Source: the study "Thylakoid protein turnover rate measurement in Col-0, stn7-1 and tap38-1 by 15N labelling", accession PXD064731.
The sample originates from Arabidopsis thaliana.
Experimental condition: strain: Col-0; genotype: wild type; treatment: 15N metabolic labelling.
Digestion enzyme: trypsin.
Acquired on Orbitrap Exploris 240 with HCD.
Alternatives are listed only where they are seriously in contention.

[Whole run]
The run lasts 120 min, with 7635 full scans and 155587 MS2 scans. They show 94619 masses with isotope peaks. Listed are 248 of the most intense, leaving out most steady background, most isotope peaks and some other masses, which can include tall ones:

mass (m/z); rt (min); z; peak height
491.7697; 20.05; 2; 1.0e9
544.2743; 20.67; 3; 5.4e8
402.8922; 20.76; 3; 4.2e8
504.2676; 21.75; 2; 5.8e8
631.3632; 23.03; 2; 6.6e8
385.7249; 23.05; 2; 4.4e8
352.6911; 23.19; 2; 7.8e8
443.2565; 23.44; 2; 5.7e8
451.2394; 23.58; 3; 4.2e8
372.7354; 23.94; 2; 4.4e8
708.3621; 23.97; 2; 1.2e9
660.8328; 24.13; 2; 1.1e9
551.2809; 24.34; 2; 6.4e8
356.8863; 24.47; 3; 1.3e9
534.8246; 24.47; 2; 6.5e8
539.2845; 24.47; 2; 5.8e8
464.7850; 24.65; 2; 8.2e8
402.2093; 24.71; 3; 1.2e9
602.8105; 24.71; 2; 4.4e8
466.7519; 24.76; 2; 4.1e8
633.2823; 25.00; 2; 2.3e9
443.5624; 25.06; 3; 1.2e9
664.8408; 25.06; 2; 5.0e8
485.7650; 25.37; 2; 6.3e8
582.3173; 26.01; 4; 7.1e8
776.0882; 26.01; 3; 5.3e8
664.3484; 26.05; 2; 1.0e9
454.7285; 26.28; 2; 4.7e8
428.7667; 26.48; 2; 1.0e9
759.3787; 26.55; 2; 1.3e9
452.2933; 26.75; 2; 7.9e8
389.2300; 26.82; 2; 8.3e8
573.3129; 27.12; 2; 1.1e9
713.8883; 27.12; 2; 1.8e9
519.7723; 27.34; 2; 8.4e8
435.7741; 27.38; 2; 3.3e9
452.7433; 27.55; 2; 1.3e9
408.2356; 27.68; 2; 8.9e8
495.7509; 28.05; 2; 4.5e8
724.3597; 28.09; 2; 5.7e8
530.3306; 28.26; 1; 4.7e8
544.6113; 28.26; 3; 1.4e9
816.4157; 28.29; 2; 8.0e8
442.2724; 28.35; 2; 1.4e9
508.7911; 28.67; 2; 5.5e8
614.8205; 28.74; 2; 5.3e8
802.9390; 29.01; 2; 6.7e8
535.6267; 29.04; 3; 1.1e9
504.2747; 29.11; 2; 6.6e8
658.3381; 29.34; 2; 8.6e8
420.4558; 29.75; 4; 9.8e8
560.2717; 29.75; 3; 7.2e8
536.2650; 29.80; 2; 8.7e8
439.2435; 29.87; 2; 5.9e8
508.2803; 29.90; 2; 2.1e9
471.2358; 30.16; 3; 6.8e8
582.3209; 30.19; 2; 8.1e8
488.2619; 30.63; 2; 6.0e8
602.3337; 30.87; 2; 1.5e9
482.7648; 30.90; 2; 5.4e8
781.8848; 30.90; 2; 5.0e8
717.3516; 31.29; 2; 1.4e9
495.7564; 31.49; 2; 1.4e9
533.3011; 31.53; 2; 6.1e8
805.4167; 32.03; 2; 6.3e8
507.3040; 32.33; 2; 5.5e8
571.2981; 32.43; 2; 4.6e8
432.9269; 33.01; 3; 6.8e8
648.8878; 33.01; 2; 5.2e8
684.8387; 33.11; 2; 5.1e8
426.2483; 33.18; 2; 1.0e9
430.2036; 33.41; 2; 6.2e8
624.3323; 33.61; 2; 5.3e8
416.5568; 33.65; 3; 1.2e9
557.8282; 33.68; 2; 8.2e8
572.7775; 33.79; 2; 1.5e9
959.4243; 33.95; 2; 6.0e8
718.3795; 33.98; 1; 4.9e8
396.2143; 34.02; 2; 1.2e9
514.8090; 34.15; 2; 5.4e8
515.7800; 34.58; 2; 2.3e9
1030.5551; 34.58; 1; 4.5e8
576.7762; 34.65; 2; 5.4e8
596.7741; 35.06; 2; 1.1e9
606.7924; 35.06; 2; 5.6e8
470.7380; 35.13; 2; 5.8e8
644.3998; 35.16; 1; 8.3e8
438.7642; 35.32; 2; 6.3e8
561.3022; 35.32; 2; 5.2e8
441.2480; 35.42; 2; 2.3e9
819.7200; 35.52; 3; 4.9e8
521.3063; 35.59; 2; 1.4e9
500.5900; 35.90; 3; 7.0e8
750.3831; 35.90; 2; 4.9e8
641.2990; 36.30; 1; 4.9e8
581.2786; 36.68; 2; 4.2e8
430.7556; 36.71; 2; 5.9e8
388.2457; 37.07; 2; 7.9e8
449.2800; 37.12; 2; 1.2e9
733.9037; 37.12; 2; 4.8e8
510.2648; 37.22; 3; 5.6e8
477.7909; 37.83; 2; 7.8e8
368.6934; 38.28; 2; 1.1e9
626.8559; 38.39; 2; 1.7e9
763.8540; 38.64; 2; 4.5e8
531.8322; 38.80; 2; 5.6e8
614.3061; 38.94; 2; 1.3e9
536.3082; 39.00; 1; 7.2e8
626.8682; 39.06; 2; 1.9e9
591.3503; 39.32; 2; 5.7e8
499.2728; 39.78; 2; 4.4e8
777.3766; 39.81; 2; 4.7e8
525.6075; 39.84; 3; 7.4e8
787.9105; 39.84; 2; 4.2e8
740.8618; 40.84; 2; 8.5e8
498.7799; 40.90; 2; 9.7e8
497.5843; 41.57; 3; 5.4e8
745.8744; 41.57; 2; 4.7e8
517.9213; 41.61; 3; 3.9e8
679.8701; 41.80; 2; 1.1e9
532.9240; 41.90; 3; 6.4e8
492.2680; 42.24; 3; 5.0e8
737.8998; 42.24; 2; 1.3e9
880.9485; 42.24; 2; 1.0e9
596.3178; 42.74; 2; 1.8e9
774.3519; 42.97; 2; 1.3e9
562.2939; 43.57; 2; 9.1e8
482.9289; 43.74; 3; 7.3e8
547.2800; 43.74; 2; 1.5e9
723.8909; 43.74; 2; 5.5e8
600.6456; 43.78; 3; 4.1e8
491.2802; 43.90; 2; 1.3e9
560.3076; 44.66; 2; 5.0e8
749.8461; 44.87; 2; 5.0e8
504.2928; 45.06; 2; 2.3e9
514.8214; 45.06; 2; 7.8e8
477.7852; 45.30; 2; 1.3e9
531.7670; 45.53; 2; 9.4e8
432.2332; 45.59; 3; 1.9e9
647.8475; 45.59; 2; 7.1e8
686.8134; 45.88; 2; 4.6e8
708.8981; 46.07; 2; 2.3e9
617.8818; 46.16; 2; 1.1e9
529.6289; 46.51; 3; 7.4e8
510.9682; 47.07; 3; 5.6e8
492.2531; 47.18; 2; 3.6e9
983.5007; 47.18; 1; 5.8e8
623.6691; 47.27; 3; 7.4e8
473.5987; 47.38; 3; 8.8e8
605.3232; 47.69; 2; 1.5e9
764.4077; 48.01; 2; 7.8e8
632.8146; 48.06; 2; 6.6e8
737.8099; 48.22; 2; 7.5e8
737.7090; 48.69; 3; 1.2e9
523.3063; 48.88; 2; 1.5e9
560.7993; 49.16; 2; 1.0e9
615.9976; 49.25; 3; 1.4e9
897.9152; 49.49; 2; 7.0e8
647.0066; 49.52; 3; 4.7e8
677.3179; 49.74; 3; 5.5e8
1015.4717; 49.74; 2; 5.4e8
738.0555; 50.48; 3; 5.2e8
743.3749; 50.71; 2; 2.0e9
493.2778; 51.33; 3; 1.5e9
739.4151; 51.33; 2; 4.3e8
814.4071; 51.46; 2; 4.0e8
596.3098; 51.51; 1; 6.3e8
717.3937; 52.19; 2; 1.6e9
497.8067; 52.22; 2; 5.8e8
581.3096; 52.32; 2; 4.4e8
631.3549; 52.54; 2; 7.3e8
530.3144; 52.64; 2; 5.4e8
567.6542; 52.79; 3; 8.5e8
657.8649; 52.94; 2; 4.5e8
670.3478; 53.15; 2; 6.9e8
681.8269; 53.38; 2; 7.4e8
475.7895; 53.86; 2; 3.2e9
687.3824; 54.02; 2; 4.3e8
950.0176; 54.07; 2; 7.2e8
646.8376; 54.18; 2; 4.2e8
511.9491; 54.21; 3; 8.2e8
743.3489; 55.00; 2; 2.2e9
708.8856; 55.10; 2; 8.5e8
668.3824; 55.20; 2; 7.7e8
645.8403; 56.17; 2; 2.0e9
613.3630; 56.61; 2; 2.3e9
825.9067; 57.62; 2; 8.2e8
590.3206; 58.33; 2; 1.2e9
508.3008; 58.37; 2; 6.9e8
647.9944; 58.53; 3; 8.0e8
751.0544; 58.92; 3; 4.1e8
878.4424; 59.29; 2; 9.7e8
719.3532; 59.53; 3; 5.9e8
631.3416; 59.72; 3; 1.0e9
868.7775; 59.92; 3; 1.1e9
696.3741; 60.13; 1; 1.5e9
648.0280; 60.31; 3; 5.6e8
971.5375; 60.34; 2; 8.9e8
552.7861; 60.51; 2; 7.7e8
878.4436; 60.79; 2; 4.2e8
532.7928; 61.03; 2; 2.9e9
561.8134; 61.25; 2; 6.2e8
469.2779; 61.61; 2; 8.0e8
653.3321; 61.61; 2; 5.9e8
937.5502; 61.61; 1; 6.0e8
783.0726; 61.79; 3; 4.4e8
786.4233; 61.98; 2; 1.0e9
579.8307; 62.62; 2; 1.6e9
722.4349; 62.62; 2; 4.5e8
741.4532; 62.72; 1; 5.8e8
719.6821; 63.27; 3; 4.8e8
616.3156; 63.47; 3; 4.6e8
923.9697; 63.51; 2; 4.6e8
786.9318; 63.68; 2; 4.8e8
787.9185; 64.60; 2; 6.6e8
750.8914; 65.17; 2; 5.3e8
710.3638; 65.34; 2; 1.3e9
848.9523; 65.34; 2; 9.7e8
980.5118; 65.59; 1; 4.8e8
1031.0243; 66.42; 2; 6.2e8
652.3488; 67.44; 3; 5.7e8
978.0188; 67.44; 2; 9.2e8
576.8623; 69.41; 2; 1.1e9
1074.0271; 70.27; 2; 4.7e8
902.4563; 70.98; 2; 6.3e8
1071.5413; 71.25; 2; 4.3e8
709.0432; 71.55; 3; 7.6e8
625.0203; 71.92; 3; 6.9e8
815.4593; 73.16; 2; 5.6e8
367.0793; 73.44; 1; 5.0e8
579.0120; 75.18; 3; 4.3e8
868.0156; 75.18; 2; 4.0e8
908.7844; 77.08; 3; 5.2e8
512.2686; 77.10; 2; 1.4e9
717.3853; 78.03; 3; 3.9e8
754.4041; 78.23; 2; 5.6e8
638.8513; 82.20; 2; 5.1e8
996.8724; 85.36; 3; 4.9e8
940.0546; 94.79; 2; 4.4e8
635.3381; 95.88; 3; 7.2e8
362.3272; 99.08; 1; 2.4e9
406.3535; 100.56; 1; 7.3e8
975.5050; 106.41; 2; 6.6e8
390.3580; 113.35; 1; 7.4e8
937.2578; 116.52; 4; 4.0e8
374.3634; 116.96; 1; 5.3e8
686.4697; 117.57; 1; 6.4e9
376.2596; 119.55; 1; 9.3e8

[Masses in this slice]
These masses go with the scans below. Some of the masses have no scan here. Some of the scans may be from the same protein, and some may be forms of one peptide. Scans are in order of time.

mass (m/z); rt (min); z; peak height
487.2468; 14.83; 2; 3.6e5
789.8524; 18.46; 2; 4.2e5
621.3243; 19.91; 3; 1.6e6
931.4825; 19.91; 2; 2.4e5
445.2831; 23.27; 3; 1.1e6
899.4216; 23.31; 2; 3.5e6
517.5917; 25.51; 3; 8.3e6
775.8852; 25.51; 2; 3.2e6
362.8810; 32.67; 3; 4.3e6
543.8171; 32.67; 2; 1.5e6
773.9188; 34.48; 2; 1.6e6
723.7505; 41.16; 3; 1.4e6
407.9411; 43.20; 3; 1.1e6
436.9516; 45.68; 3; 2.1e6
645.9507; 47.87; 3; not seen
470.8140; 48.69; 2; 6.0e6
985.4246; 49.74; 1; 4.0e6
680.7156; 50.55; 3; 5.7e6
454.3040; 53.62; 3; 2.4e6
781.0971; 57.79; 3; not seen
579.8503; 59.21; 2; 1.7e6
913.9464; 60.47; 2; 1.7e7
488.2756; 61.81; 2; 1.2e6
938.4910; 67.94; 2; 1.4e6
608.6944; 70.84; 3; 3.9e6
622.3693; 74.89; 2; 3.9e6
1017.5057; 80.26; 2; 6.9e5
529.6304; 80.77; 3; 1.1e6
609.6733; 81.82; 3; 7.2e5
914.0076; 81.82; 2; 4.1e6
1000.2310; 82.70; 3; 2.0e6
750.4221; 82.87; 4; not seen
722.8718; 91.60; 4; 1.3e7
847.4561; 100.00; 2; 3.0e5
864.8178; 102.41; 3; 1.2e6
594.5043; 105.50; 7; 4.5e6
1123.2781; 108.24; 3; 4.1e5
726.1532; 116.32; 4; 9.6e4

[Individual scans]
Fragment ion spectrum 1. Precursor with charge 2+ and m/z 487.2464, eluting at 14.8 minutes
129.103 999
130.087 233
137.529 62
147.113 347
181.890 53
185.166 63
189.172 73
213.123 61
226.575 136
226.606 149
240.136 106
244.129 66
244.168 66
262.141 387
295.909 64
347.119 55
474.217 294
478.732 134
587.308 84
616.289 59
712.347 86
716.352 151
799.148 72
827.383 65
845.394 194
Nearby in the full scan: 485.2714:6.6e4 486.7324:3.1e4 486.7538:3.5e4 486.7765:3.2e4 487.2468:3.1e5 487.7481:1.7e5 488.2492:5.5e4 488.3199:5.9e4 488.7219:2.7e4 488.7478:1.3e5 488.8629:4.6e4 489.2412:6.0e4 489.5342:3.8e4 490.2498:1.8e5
Sequence: KEELPDDK
Conf.: very strong
Source protein: Sec-independent protein translocase protein TATC, chloroplastic (TATC, Q9SJV5)
Marked peaks: y1-H2O 129.103; y2 262.141; y1 147.113; y4 474.217; y1-NH3 130.087; y7 845.394; y6 716.352; parent-NH3^2 478.732; b2-H2O 240.136; b6 712.347; y5 587.308; y2-H2O 244.129; b7 827.383

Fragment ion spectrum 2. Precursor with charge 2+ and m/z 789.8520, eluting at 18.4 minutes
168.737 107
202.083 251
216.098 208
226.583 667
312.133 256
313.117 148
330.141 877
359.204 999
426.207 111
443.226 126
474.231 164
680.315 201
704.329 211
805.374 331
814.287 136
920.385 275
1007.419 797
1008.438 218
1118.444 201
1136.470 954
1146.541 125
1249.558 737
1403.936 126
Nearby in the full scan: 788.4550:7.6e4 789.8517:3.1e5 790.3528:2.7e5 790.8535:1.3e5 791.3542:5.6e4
Sequence: NSQIESDTTEDPSR
Conf.: very strong
Source protein: Protein LPA2 (LPA2, F4KDA6)
Marked peaks: y3 359.204; y10 1136.470; b3 330.141; y9 1007.419; y11 1249.558; y7 805.374; y8 920.385; b3-H2O 312.133; b2 202.083; y6 704.329; SQ internal 216.098; y12-H2O^2 680.315; y4 474.231; b3-NH3 313.117; b4 443.226

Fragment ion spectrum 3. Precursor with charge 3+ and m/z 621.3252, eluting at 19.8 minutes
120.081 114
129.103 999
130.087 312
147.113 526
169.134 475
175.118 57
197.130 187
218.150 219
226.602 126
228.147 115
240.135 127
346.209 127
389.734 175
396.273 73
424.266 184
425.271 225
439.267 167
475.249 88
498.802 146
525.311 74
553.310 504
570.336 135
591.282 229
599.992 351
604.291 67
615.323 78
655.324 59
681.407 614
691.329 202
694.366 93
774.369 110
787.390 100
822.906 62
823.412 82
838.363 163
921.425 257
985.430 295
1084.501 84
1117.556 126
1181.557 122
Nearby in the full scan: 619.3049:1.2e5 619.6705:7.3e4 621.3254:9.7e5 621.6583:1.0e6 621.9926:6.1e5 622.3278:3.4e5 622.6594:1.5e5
Sequence: RAPVEKPVFM(+15.99)SEEGAAK
Conf.: very strong
Source protein: Protein LPA2 (LPA2, F4KDA6)
Marked peaks: y1-H2O 129.103; b6 681.407; y1 147.113; b5 553.310; PV-CO internal 169.134; parent-CH4SO^3 599.992; y1-NH3 130.087; y9 985.430; y11^2 591.282; y2 218.150; y7 691.329; PV internal 197.130; b4 424.266; b7^2 389.734; b8^2 439.267; y8 838.363; y4 346.209; y11-CH4SO 1117.556; y11 1181.557; b2 228.147; immonium F 120.081; y8-CH4SO 774.369; b14^2 787.390; b12^2 694.366; y5 475.249; y10 1084.501; b15^2 13C 823.412; parent-H2O^3 615.323; a4 396.273; y6 604.291; b15^2 822.906; y12^2 655.324

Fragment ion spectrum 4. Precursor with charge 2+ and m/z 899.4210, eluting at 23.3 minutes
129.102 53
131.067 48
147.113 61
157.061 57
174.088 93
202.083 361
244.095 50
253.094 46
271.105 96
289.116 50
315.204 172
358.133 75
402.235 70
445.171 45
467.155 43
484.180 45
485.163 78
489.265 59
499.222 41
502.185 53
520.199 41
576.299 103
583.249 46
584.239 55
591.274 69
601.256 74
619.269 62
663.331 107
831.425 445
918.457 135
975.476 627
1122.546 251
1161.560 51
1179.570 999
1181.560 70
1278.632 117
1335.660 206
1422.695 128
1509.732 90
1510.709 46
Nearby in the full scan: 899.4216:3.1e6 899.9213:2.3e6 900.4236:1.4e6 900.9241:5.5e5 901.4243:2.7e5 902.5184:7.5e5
Sequence: NSSSSGVGFGSPASSSSPAK
Conf.: very strong
Source protein: Protein LPA2 (LPA2, F4KDA6)
Marked peaks: y13 1179.570; y11 975.476; y9 831.425; b2 202.083; y12 1122.546; y15 1335.660; y3 315.204; y10 918.457; y16 1422.695; y14 1278.632; y7 663.331; y6 576.299; b3-H2O 271.105; a2 174.088; y17 1509.732; b4-H2O 358.133; b7-H2O 601.256; y4 402.235; a7 591.274; b7 619.269; y1 147.113; y5 489.265; y1-H2O 129.102; b6-H2O 502.185; y13-H2O 1161.560; b3 289.116; b5-H2O 445.171; b6 520.199

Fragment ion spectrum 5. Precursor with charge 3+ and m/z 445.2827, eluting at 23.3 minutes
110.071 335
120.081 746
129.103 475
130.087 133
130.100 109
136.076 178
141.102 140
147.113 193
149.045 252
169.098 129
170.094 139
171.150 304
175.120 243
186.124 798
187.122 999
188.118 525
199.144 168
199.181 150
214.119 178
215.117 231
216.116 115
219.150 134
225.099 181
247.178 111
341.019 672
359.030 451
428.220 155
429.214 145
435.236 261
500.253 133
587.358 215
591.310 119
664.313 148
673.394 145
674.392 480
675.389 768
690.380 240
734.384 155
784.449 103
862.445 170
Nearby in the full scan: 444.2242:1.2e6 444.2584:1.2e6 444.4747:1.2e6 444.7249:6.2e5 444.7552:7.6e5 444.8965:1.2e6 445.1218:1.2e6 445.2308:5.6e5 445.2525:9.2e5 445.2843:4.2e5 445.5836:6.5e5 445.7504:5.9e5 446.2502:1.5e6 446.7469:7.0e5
Sequence: KLNQILVQHIK
Conf.: weak
Source protein: Dynamin-related protein 3A (DRP3A, Q8S944), if the peptide is right
Marked peaks: y1-H2O 129.103; immonium H 110.071; y1 147.113; y1-NH3 130.087

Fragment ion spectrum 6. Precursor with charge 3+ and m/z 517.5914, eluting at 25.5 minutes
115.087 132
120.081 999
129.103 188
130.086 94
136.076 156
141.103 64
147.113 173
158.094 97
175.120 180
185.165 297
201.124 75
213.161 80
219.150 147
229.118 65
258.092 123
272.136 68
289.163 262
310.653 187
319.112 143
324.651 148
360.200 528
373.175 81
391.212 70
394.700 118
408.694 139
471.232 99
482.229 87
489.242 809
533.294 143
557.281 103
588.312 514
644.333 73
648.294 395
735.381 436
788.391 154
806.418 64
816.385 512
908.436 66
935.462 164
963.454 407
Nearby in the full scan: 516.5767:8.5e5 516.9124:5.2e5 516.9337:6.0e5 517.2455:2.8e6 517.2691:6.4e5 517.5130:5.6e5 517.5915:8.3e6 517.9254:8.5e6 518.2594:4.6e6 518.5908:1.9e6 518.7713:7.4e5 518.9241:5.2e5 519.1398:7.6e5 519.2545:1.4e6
Sequence: AYRPC(+57.02)PAFVEAGGR
Conf.: very strong
Source protein: hypothetical protein (AT9943_LOCUS21057, A0A7G2FHN1)
Marked peaks: immonium F 120.081; y5 489.242; y4 360.200; y6 588.312; b7 816.385; y7 735.381; b8 963.454; b5 648.294; y3 289.163; y1 175.120; a8 935.462; immonium Y 136.076; a7 788.391; b5^2 324.651; b7^2 408.694; PC(+57.02) internal 258.092; b4-NH3 471.232; y1-NH3 158.094; b8^2 482.229; b6^2 373.175; VE-CO internal 201.124; b3 391.212; y3-NH3 272.136; VE internal 229.118; y8 806.418

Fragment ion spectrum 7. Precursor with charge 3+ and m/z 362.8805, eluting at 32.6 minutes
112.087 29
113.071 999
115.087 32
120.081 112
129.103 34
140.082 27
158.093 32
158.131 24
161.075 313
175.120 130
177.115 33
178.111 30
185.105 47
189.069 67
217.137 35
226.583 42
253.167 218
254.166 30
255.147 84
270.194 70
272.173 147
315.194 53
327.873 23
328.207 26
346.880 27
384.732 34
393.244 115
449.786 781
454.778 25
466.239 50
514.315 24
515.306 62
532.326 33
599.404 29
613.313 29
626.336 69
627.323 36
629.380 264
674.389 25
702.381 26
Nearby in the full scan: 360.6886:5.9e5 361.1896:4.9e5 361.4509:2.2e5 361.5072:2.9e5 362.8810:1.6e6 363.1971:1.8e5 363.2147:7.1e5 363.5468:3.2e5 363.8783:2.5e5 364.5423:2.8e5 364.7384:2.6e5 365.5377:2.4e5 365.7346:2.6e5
Sequence: GMIRPFLPR
Conf.: very strong
Source protein: Chloroplast envelope quinone oxidoreductase homolog (CEQORH, Q9SV68)
Marked peaks: y7^2 449.786; a2 161.075; y5 629.380; y2 272.173; y1 175.120; y6^2 393.244; immonium F 120.081; y2-NH3 255.147; IR internal 270.194; b2 189.069; y8^2 515.306; y5^2 315.194; y6-NH3^2 384.732; y4 532.326; y1-NH3 158.093; immonium R-NH3 112.087; b6 702.381; y4-H2O 514.315

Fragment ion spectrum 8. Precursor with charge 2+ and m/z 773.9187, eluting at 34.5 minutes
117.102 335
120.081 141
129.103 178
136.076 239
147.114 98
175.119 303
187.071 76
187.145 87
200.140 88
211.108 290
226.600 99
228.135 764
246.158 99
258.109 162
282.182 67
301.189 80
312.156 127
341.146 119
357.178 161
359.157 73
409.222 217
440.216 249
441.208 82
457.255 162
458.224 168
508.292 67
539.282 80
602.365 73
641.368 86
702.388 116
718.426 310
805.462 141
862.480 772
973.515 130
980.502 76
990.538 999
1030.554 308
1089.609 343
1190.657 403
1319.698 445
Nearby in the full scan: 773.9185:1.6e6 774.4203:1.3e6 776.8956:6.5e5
Sequence: VQETVQGSPLVYAR
Conf.: very strong
Source protein: Probable plastid-lipid-associated protein 13, chloroplastic (PAP13, Q8S9M1)
Marked peaks: y9 990.538; y8 862.480; b2 228.135; y12 1319.698; y11 1190.657; y10 1089.609; y6 718.426; y1 175.119; b2-NH3 211.108; b4-H2O 440.216; immonium Y 136.076; y3 409.222; b4 458.224; QE internal 258.109; b3 357.178; y7 805.462; y9-NH3 973.515; QET-H2O internal 341.146; y2 246.158; a2 200.140; b5-H2O 539.282; QET internal 359.157; y4 508.292

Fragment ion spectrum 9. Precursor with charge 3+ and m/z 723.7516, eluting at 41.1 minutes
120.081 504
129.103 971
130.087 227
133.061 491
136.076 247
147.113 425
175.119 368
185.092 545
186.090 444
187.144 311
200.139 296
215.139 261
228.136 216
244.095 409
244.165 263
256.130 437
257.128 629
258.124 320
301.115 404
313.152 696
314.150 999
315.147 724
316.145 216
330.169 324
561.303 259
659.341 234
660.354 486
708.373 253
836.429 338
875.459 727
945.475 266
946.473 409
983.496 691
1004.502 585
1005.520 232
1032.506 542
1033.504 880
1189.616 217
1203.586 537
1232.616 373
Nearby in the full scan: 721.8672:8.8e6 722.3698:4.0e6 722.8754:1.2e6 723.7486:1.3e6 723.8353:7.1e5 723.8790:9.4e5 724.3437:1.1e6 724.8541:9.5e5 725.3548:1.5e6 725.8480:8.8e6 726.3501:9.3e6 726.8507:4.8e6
Sequence: no reliable match

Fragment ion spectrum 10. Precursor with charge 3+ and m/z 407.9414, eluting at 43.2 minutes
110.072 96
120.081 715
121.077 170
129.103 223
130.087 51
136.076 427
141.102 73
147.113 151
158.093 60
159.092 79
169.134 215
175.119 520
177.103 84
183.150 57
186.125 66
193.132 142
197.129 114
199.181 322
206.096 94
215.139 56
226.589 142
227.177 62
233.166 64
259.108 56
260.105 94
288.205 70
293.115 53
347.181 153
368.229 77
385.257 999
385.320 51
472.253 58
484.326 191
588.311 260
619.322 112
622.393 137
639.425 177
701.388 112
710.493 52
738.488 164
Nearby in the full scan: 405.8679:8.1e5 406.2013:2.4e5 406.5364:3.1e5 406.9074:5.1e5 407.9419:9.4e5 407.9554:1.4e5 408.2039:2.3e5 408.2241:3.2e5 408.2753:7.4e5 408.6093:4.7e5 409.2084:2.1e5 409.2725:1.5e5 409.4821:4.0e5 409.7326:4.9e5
Sequence: KLLLGNVVPLR
Conf.: very strong
Source protein: Dynamin-related protein 3A (DRP3A, Q8S944)
Marked peaks: y3 385.257; y1 175.119; LL-CO internal 199.181; b3-H2O^2 169.134; y4 484.326; b6 639.425; b7 738.488; y3^2 193.132; b6-NH3 622.393; VP internal 197.129; y3-NH3 368.229; y2 288.205; LL internal 227.177; y1-NH3 158.093; a7 710.493

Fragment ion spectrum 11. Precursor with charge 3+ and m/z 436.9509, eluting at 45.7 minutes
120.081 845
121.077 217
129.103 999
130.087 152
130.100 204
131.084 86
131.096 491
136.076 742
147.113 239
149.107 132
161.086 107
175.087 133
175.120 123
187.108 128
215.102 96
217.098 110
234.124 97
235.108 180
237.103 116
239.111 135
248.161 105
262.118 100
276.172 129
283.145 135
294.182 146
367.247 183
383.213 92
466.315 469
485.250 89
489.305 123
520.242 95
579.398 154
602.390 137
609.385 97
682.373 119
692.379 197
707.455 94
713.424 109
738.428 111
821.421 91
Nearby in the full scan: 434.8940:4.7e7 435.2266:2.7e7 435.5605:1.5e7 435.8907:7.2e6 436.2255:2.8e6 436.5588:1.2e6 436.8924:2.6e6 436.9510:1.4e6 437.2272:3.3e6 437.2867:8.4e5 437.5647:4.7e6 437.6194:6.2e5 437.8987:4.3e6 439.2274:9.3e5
Sequence: RPLVLQLLQTK
Conf.: very strong
Source protein: Dynamin-related protein 3A (DRP3A, Q8S944)
Marked peaks: y1-H2O 129.103; b4 466.315; y1 147.113; b3 367.247; b5 579.398; y1-NH3 130.087; y5 602.390; y4 489.305; b3-H2O^2 175.120; y6-NH3 713.424; y2 248.161; b6 707.455

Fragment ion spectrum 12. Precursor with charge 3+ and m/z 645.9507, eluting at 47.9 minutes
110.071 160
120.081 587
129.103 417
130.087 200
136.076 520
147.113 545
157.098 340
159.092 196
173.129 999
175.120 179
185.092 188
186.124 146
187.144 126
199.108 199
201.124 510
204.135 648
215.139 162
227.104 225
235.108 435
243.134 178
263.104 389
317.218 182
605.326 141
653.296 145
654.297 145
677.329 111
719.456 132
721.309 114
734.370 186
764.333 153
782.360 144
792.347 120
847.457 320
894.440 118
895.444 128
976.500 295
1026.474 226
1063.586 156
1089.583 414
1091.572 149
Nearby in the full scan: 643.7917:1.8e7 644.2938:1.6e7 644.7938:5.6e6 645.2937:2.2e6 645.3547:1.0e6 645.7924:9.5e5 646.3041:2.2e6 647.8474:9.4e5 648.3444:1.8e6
Sequence: SPYFWDNPHDFEPER
Conf.: strong
Source protein: Cytochrome P450 97B3, chloroplastic (CYP97B3, O23365)
Marked peaks: immonium F 120.081; immonium Y 136.076; a2 157.098; y8 1026.474; immonium W 159.092; b2 185.092; y1 175.120; immonium H 110.071; y6 792.347; y11^2 721.309; y5 677.329
Probable second peptide in the scan: TVLELETELSR/2 at m/z 645.35, with b2 201.124; y5 605.326; y6 734.370; y7 847.457; y8 976.500; y9 1089.583

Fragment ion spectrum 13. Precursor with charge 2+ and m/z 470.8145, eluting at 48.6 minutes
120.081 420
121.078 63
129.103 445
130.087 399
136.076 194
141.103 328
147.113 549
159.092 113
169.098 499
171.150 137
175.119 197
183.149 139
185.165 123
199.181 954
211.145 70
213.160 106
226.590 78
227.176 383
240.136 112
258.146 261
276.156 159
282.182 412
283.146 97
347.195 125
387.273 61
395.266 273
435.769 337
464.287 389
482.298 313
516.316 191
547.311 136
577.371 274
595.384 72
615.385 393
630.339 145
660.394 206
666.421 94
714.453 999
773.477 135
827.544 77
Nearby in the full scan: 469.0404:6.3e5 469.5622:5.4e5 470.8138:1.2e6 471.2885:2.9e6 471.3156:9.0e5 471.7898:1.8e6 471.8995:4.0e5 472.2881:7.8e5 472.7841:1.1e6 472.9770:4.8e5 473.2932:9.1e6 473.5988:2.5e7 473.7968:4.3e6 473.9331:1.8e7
Sequence: LIVVDLLR
Conf.: weak
Other contenders: LIVVEVLR (very weak)
More than one peptide fits the precursor and some of the fragments.
Marked peaks, assuming the first: y6 714.453; a2 199.181; y5 615.385; b2 227.176; y1 175.119; y4 516.316; y7 827.544

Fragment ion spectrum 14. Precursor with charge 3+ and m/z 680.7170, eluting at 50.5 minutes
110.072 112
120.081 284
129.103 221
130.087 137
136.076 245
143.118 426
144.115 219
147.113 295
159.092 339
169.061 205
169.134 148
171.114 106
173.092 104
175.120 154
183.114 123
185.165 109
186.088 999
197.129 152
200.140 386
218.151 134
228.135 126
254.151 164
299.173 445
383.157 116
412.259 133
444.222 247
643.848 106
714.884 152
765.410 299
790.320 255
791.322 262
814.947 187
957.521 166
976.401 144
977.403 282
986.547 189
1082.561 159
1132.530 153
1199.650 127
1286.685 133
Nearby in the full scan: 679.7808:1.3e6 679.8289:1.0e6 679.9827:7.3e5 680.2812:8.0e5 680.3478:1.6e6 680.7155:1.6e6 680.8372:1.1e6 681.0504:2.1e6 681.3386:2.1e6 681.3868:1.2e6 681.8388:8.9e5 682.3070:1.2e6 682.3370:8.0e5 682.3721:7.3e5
Sequence: ANILVTAASGGVGHYAVQLAK
Conf.: very strong
Source protein: Chloroplast envelope quinone oxidoreductase homolog (CEQORH, Q9SV68)
Marked peaks: b2 186.088; b3 299.173; AV-CO internal 143.118; y2-H2O 200.140; y16^2 765.410; y1 147.113; immonium Y 136.076; y1-H2O 129.103; b2-NH3 169.061; y9 986.547; y17^2 814.947; y15^2 714.884; y1-NH3 130.087; y2 218.151; y13 1286.685; b4 412.259; y12 1199.650; NI internal 228.135; immonium H 110.072; AV internal 171.114; y13^2 643.848; TA internal 173.092

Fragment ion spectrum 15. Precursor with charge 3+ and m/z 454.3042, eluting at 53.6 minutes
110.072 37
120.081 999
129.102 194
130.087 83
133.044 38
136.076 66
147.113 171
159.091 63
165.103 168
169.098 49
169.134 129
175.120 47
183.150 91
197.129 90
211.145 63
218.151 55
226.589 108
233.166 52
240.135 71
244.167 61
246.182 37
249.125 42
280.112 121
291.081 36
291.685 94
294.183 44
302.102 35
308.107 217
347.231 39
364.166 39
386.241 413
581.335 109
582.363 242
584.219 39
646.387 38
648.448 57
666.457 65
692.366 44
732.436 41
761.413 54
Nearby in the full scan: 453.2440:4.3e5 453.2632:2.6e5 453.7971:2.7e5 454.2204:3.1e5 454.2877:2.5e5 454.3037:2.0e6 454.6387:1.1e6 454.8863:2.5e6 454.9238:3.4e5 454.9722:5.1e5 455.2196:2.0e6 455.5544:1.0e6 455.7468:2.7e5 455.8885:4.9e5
Sequence: LKLPLTLPVPAAK
Conf.: strong
Source protein: DNA photolyase (At4g25290, F4JSJ6)
Marked peaks: y4 386.241; y6 582.363; y1-H2O 129.102; y1 147.113; b3-H2O^2 169.134; y6^2 291.685; y1-NH3 130.087; PAA internal 240.135; b6 666.457; b6-H2O 648.448; y2 218.151; PVP internal 294.183

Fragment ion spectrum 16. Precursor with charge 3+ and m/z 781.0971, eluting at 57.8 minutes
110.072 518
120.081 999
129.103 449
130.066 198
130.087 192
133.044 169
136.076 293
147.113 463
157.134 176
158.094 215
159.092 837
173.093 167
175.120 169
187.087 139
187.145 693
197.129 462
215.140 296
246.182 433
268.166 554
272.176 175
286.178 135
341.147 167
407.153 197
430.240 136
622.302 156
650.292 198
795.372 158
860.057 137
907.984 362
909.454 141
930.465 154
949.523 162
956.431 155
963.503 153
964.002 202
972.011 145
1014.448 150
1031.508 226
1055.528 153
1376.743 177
Sequence: LTALQSELSSSTNHLLLTADVK
Conf.: strong
Source protein: NADPH-dependent pterin aldehyde reductase (At1g10310, Q9SY73)
Marked peaks: a2 187.145; b3-H2O 268.166; immonium H 110.072; y1 147.113; b2-H2O 197.129; y1-H2O 129.103; y2 246.182; y17^2 907.984; b2 215.140; y18-NH3^2 13C 964.002; y1-NH3 130.087; y18-NH3^2 963.503; y18^2 972.011; b3 286.178

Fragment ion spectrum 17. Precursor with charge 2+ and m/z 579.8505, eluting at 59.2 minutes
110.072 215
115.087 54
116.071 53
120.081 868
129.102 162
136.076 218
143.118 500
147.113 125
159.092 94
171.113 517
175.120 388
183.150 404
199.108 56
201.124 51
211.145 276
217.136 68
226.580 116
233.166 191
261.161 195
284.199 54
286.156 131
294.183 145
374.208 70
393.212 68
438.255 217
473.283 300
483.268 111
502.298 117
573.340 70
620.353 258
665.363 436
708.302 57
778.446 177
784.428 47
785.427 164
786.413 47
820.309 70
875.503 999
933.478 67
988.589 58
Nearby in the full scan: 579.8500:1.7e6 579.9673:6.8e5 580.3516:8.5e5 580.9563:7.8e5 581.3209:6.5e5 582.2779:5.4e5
Sequence: AVIPLYVLDR
Conf.: very strong
Source protein: DNA photolyase (At4g25290, F4JSJ6)
Marked peaks: y7 875.503; b2 171.113; a2 143.118; y5 665.363; IP-CO internal 183.150; y1 175.120; IP internal 211.145; immonium Y 136.076; y7^2 438.255; y6 778.446; y4 502.298; PLY internal 374.208; y8 988.589; b3 284.199

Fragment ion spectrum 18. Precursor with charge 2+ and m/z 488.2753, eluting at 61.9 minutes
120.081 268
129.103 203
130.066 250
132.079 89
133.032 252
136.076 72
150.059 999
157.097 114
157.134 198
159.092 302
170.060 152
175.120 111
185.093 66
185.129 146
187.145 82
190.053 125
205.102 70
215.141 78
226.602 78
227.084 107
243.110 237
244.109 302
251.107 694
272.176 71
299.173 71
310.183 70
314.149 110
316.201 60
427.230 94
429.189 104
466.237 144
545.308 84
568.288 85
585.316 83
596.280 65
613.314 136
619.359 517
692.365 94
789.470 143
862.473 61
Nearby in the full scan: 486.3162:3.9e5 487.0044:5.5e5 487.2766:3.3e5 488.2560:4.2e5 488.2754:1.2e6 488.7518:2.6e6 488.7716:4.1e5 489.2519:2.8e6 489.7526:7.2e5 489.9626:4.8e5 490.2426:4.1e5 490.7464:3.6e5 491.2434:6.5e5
Sequence: WGIPSIFR
Conf.: very strong
Source protein: Dynamin-related protein 3A (DRP3A, Q8S944)
Marked peaks: y5 619.359; immonium W 159.092; b2 244.109; immonium F 120.081; y7 789.470; y1 175.120; y5^2 310.183

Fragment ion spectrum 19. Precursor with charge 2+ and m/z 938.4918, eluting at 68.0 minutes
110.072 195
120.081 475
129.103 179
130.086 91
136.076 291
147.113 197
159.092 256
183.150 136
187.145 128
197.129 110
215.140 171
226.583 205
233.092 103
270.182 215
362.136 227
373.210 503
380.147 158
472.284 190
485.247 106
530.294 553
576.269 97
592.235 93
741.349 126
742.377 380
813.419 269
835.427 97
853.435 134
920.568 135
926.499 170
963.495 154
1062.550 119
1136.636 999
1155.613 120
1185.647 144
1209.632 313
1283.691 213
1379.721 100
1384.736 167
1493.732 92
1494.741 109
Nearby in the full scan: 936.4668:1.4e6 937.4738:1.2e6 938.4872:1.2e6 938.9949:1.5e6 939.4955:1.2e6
Sequence: LGPNDGIFVQFESPSLR
Conf.: very strong
Source protein: TPR3 (At1g04190, A0A178WLS7)
Marked peaks: immonium F 120.081; y10 1209.632; y4 472.284; y8 963.495; y15^2 853.435; y9 1062.550; y13 1494.741; y12 1379.721; y7 835.427

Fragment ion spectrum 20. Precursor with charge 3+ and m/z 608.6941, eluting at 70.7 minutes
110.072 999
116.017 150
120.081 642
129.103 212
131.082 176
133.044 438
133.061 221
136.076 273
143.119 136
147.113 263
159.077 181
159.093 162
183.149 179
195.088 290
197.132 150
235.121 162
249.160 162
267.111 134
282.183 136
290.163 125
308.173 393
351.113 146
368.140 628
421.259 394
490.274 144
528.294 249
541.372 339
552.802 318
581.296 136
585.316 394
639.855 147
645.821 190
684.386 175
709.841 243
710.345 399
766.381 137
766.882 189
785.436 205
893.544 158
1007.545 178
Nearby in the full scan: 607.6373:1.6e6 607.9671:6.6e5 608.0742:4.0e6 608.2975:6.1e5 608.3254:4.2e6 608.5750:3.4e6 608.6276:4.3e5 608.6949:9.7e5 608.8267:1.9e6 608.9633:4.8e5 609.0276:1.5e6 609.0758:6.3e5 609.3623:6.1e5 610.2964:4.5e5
Sequence: SALGQAATTLQQLPALIK
Conf.: weak
Source protein: Probable plastid-lipid-associated protein 13, chloroplastic (PAP13, Q8S9M1), if the peptide is right
Marked peaks: y5 541.372; y1 147.113; y1-H2O 129.103; b2 159.077; a2 131.082; y8-NH3 893.544; b7-H2O 581.296
Probable second peptide in the scan: HGIIC(+57.02)TEDLIHEILTVGPHFK/4 at m/z 608.07, with b2 195.088; b3 308.173; b4 421.259; y4 528.294; y5 585.316; y6 684.386; y7 785.436

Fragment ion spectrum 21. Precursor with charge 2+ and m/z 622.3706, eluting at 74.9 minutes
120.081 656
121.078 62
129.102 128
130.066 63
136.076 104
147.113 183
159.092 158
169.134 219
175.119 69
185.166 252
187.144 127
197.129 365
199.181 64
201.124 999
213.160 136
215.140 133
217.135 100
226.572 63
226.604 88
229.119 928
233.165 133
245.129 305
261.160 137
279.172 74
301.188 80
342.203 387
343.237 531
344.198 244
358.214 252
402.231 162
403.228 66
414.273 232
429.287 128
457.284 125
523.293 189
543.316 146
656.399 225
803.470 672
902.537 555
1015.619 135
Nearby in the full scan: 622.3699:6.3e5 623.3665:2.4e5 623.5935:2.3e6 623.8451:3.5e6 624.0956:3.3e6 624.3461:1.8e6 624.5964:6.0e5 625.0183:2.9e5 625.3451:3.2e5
Sequence: DLIVFLEAPVK
Conf.: very strong
Source protein: Sec-independent protein translocase protein TATC, chloroplastic (TATC, Q9SJV5)
Marked peaks: a2 201.124; b2 229.119; y7 803.470; immonium F 120.081; y8 902.537; y3 343.237; b3 342.203; PV internal 197.129; IV-CO internal 185.166; y4 414.273; y6 656.399; PV-CO internal 169.134; y1 147.113; y5 543.316; FL internal 261.160; IV internal 213.160; y9 1015.619; FL-CO internal 233.165; y1-H2O 129.102

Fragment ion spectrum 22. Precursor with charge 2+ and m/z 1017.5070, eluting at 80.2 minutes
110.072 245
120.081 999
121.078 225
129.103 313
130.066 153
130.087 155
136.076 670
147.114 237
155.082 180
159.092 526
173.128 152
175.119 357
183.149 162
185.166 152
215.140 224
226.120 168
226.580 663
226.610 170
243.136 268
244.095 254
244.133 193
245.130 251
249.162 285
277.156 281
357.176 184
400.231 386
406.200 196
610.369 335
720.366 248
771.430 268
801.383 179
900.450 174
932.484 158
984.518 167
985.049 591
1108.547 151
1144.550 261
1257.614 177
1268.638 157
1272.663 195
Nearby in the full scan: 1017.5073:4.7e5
Sequence: ENLFEEMLQEPDEIAVK
Conf.: strong
Source protein: Dynamin-related protein 3A (DRP3A, Q8S944)
Marked peaks: immonium F 120.081; y1-H2O 129.103; y7 771.430; b2 244.095; y1 147.114; y11 1272.663; b3 357.176; y1-NH3 130.087

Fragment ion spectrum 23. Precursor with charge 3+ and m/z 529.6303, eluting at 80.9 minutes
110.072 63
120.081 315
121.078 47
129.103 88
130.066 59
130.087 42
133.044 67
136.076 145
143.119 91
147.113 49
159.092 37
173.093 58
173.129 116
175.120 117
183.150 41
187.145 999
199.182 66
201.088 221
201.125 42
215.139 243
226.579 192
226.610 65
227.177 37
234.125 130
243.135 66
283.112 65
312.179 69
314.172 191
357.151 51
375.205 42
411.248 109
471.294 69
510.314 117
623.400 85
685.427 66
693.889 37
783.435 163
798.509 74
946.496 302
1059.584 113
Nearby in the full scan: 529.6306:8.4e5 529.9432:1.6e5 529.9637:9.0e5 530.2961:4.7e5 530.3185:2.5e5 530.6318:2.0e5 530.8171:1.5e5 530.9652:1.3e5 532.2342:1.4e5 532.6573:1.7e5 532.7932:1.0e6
Sequence: TLAEIIYC(+57.02)LVVHR
Conf.: very strong
Source protein: hypothetical protein (AT9943_LOCUS2717, A0A7G2E0N1)
Marked peaks: a2 187.145; y7 946.496; b2 215.139; AE internal 201.088; LAE internal 314.172; y6 783.435; immonium Y 136.076; y4 510.314; y1 175.120; y8 1059.584; y3 411.248; y5 623.400; y2 312.179; immonium C(cam) 133.044; II-CO internal 199.182; EI internal 243.135; immonium H 110.072; AE-CO internal 173.093; II internal 227.177

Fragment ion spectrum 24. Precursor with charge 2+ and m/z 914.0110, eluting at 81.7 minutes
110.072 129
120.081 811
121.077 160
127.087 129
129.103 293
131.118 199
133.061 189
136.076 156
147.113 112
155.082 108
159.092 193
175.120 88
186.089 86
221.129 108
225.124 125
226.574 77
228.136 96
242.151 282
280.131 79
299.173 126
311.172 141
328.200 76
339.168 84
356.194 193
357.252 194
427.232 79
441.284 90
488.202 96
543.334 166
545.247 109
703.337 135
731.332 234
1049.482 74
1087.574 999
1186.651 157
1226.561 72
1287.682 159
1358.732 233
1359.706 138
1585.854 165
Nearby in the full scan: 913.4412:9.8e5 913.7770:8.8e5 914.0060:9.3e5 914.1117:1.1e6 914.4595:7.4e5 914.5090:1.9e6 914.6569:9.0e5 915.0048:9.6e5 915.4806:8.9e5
Sequence: IQGGIATVPGFGWWPIK
Conf.: very strong
Source protein: hypothetical protein (AT9943_LOCUS21057, A0A7G2FHN1)
Marked peaks: y9 1087.574; immonium F 120.081; y1-H2O 129.103; b2 242.151; PGFGWW internal 731.332; y12 1358.732; y3 357.252; b4 356.194; immonium W 159.092; y4 543.334; y15 1585.854; y11 1287.682; y10 1186.651; PG-CO internal 127.087; b3 299.173; b2-NH3 225.124; y1 147.113; PG internal 155.082; GGI internal 228.136; QG internal 186.089; b4-NH3 339.168; a4 328.200

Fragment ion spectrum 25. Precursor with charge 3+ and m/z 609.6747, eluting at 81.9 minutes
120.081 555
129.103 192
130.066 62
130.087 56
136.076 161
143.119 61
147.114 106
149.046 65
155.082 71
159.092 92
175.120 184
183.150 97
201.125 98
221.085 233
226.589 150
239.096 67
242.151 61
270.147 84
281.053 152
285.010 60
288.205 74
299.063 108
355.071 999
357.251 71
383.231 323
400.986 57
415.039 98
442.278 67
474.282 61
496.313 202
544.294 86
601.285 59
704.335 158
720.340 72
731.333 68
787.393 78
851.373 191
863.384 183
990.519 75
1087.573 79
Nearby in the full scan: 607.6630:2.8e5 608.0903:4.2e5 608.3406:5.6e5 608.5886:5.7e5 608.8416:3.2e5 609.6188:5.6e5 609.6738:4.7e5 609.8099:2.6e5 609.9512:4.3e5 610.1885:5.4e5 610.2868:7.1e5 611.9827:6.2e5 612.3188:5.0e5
Same neutral mass as scan 24, in a different charge state and at about the same time. The peaks in common include scan 24's b2, y1, y3 and y9.
Sequence: IQGGIATVPGFGWWPIK
Conf.: strong
Source protein: hypothetical protein (AT9943_LOCUS21057, A0A7G2FHN1)
Marked peaks: immonium F 120.081; y1-H2O 129.103; y1 147.114; immonium W 159.092; y9^2 544.294; y9 1087.573; y8 990.519; y3 357.251; PGFGWW internal 731.333; b2 242.151; y1-NH3 130.087

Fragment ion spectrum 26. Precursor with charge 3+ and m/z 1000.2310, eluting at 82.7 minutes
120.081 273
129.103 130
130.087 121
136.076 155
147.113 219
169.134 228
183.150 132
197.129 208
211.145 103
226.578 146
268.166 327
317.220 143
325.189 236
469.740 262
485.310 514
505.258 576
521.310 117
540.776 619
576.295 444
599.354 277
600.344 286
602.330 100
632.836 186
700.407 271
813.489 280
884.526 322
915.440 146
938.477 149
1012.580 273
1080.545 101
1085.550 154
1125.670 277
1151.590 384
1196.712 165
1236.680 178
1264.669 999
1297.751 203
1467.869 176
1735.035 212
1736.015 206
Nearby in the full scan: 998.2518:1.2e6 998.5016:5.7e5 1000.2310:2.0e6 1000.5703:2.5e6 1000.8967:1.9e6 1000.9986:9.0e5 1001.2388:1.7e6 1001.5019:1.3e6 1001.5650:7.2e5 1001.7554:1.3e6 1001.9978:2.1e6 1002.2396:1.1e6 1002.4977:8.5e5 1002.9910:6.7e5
Sequence: RPQEVGAAEAAALPVAGLTALQALTNPAGLK
Conf.: very strong
Source protein: Chloroplast envelope quinone oxidoreductase homolog (CEQORH, Q9SV68)
Marked peaks: b13 1264.669; b11^2 540.776; b10^2 505.258; y5 485.310; b12^2 576.295; b12 1151.590; PVA internal 268.166; y9 884.526; y8 813.489; y6 599.354; y11 1125.670; y10 1012.580; y7 700.407; b9^2 469.740; PVAG internal 325.189; PV-CO internal 169.134; y1 147.113; y18 1735.035; PV internal 197.129; y13 1297.751; b13^2 632.836; a13 1236.680; y15 1467.869; y12 1196.712; b9 938.477; y3 317.220; LP-CO internal 183.150; y1-H2O 129.103; y1-NH3 130.087; LP internal 211.145; b11 1080.545

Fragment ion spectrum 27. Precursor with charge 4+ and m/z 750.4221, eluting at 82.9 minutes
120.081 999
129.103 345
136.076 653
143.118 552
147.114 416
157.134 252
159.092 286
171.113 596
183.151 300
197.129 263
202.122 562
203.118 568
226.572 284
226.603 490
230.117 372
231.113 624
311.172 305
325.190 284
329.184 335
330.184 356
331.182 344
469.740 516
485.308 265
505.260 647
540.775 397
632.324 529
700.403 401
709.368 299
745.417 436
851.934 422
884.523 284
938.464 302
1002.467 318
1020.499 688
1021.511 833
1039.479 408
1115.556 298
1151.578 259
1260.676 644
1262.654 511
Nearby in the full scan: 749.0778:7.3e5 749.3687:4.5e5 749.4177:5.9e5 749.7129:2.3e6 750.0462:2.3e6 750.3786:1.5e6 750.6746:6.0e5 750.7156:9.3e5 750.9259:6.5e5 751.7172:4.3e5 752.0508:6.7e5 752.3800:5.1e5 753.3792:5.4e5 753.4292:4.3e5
Same neutral mass as scan 26, in a different charge state and at about the same time. The peaks in common include scan 26's b9^2, b10^2, b11^2, b12, y1, y5, y7 and y9.
Sequence: RPQEVGAAEAAALPVAGLTALQALTNPAGLK
Conf.: strong
Source protein: Chloroplast envelope quinone oxidoreductase homolog (CEQORH, Q9SV68)
Marked peaks: b10^2 505.260; b9^2 469.740; y1 147.114; y7 700.403; b11^2 540.775; y1-H2O 129.103; b9 938.464; y9 884.523; y5 485.308; b12 1151.578

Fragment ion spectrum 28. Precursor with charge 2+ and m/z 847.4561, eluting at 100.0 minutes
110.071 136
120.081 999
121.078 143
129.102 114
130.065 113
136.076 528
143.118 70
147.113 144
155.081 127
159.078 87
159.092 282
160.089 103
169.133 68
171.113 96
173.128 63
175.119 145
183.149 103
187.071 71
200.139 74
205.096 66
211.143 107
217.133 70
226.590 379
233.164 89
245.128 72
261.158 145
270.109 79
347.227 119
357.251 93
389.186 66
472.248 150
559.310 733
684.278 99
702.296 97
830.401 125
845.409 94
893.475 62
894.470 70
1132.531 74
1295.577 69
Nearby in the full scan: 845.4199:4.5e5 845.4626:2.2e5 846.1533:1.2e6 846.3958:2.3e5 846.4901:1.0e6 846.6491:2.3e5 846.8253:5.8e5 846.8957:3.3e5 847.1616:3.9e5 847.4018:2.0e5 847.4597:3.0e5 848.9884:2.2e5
Sequence: unassigned

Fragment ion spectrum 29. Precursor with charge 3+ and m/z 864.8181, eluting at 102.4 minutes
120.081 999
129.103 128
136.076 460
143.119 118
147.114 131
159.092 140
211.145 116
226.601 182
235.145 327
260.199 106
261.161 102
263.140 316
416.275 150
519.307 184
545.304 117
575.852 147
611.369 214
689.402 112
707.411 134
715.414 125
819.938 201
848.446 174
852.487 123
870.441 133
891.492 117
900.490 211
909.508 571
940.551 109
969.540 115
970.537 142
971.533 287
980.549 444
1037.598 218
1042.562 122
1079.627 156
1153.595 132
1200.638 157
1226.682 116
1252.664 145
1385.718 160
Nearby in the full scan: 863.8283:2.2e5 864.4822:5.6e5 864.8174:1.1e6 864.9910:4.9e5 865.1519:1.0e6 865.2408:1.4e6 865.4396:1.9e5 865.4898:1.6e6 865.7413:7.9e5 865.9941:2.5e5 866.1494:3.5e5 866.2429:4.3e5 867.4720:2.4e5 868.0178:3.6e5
Sequence: YVYPVFTPSVVLFVAGTTAYGVLK isolated at M+1
Conf.: strong
Source protein: Protein LPA2 (LPA2, F4KDA6)
Marked peaks: immonium F 120.081; y9 909.508; immonium Y 136.076; y10 980.549; a2 235.145; b2 263.140; y11 1079.627; b11 1252.664; b7 870.441; b10 1153.595; y1 147.114; y1-H2O 129.103; y8 852.487; y9-H2O 891.492; y12 1226.682; y2 260.199; LF internal 261.161

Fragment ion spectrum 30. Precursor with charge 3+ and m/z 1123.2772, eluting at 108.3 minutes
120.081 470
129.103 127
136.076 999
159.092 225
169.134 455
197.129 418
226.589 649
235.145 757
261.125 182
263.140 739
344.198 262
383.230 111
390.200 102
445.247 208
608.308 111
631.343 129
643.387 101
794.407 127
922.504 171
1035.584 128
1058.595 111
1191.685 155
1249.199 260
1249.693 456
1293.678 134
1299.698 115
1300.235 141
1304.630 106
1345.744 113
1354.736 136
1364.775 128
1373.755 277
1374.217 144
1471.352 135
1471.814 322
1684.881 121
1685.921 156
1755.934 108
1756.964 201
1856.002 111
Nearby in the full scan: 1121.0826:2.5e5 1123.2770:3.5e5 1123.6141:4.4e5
Sequence: YVYPVFTPSVVLFVAGTTAYGVLKYIQNEK isolated at M+1
Conf.: strong
Source protein: Protein LPA2 (LPA2, F4KDA6)
Marked peaks: immonium Y 136.076; a2 235.145; b2 263.140; immonium F 120.081; y23^2 13C 1249.693; PV-CO internal 169.134; PV internal 197.129; PVF internal 344.198; y23^2 1249.199; PVFT internal 445.247; YP internal 261.125; y7 922.504; y10 1191.685; y11 1354.736; y5 631.343; y8 1035.584; y1-H2O 129.103; y6 794.407; y15 1684.881; y24^2 1299.698; PSVV internal 383.230; y16 1755.934; y3 390.200; PSVVLF internal 643.387

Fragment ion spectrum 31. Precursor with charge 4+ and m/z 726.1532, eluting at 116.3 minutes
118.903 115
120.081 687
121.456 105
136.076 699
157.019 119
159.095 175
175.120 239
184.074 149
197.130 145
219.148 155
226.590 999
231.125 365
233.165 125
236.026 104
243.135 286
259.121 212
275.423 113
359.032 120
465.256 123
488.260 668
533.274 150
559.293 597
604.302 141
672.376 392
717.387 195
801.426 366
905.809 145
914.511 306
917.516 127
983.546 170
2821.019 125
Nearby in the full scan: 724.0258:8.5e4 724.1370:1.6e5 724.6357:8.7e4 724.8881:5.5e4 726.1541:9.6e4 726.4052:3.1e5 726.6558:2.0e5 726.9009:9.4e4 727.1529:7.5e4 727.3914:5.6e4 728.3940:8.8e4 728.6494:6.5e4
Sequence: VGTGAPVYLAAVLEYLAAEVLELAGNAAR
Conf.: weak
Source protein: Probable histone H2A.4 (At5g02560, Q9LZ46), if the peptide is right
Marked peaks: immonium Y 136.076; y5 488.260; y6 559.293; y7 672.376; y8 801.426; y9 914.511; y1 175.120

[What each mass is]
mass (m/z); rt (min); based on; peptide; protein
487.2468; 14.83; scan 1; KEELPDDK; TATC
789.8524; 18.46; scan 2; NSQIESDTTEDPSR; LPA2
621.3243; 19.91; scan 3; RAPVEKPVFM(+15.99)SEEGAAK; LPA2
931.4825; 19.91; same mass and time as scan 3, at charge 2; RAPVEKPVFM(+15.99)SEEGAAK; LPA2
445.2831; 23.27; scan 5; KLNQILVQHIK (uncertain); DRP3A, if the peptide is right
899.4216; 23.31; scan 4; NSSSSGVGFGSPASSSSPAK; LPA2
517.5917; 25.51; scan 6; AYRPC(+57.02)PAFVEAGGR; hypothetical protein (A0A7G2FHN1)
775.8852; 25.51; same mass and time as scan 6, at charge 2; AYRPC(+57.02)PAFVEAGGR; hypothetical protein (A0A7G2FHN1)
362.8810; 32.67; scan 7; GMIRPFLPR; CEQORH
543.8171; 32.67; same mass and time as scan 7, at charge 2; GMIRPFLPR; CEQORH
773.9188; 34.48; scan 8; VQETVQGSPLVYAR; PAP13
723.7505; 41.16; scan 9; unknown; -
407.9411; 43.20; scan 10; KLLLGNVVPLR; DRP3A
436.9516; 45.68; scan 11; RPLVLQLLQTK; DRP3A
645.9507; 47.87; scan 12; SPYFWDNPHDFEPER; CYP97B3
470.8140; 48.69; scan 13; LIVVDLLR (uncertain); -
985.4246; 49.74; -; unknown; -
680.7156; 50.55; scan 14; ANILVTAASGGVGHYAVQLAK; CEQORH
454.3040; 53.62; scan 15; LKLPLTLPVPAAK; DNA photolyase (F4JSJ6)
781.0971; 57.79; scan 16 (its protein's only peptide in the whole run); LTALQSELSSSTNHLLLTADVK; At1g10310 (rests on one peptide)
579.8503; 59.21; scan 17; AVIPLYVLDR; DNA photolyase (F4JSJ6)
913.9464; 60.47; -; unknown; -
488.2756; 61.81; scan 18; WGIPSIFR; DRP3A
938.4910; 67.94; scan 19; LGPNDGIFVQFESPSLR; TPR3 (A0A178WLS7)
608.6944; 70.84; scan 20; SALGQAATTLQQLPALIK (uncertain); PAP13, if the peptide is right
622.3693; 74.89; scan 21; DLIVFLEAPVK; TATC
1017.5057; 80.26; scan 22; ENLFEEMLQEPDEIAVK; DRP3A
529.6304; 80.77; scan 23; TLAEIIYC(+57.02)LVVHR; hypothetical protein (A0A7G2E0N1)
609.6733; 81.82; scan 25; IQGGIATVPGFGWWPIK; hypothetical protein (A0A7G2FHN1)
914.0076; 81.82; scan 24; IQGGIATVPGFGWWPIK; hypothetical protein (A0A7G2FHN1)
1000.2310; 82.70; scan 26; RPQEVGAAEAAALPVAGLTALQALTNPAGLK; CEQORH
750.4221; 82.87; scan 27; RPQEVGAAEAAALPVAGLTALQALTNPAGLK; CEQORH
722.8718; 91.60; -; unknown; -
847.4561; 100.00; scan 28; unknown; -
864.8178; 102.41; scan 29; YVYPVFTPSVVLFVAGTTAYGVLK isolated at M+1; LPA2
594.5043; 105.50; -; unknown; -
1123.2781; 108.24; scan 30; YVYPVFTPSVVLFVAGTTAYGVLKYIQNEK isolated at M+1; LPA2
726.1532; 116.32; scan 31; VGTGAPVYLAAVLEYLAAEVLELAGNAAR (uncertain); At5g02560, if the peptide is right

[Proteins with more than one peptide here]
- Scans 1 and 21: 2 peptides of Sec-independent protein translocase protein TATC, chloroplastic (TATC, Q9SJV5). These scans cover residues 102-109 and 144-154 of its 340 residues.
- Scans 2, 3, 4, 29 and 30: 5 peptides of Protein LPA2 (LPA2, F4KDA6). These scans cover residues 33-46, 49-68, 89-105 and 151-180 of its 185 residues.
- Scans 6, 24 and 25: 2 peptides of hypothetical protein (AT9943_LOCUS21057, A0A7G2FHN1). These scans cover residues 89-119 of its 273 residues.
- Scans 7, 14, 26 and 27: 3 peptides of Chloroplast envelope quinone oxidoreductase homolog (CEQORH, Q9SV68). These scans cover residues 55-63, 119-149 and 157-177 of its 329 residues.
- Scans 10, 11, 18 and 22: 4 peptides of Dynamin-related protein 3A (DRP3A, Q8S944). These scans cover residues 95-105, 254-264, 609-616 and 719-735 of its 808 residues. Scan 5 may belong here too.
- Scans 15 and 17: 2 peptides of DNA photolyase (At4g25290, F4JSJ6). These scans cover residues 61-70 and 184-196 of its 692 residues.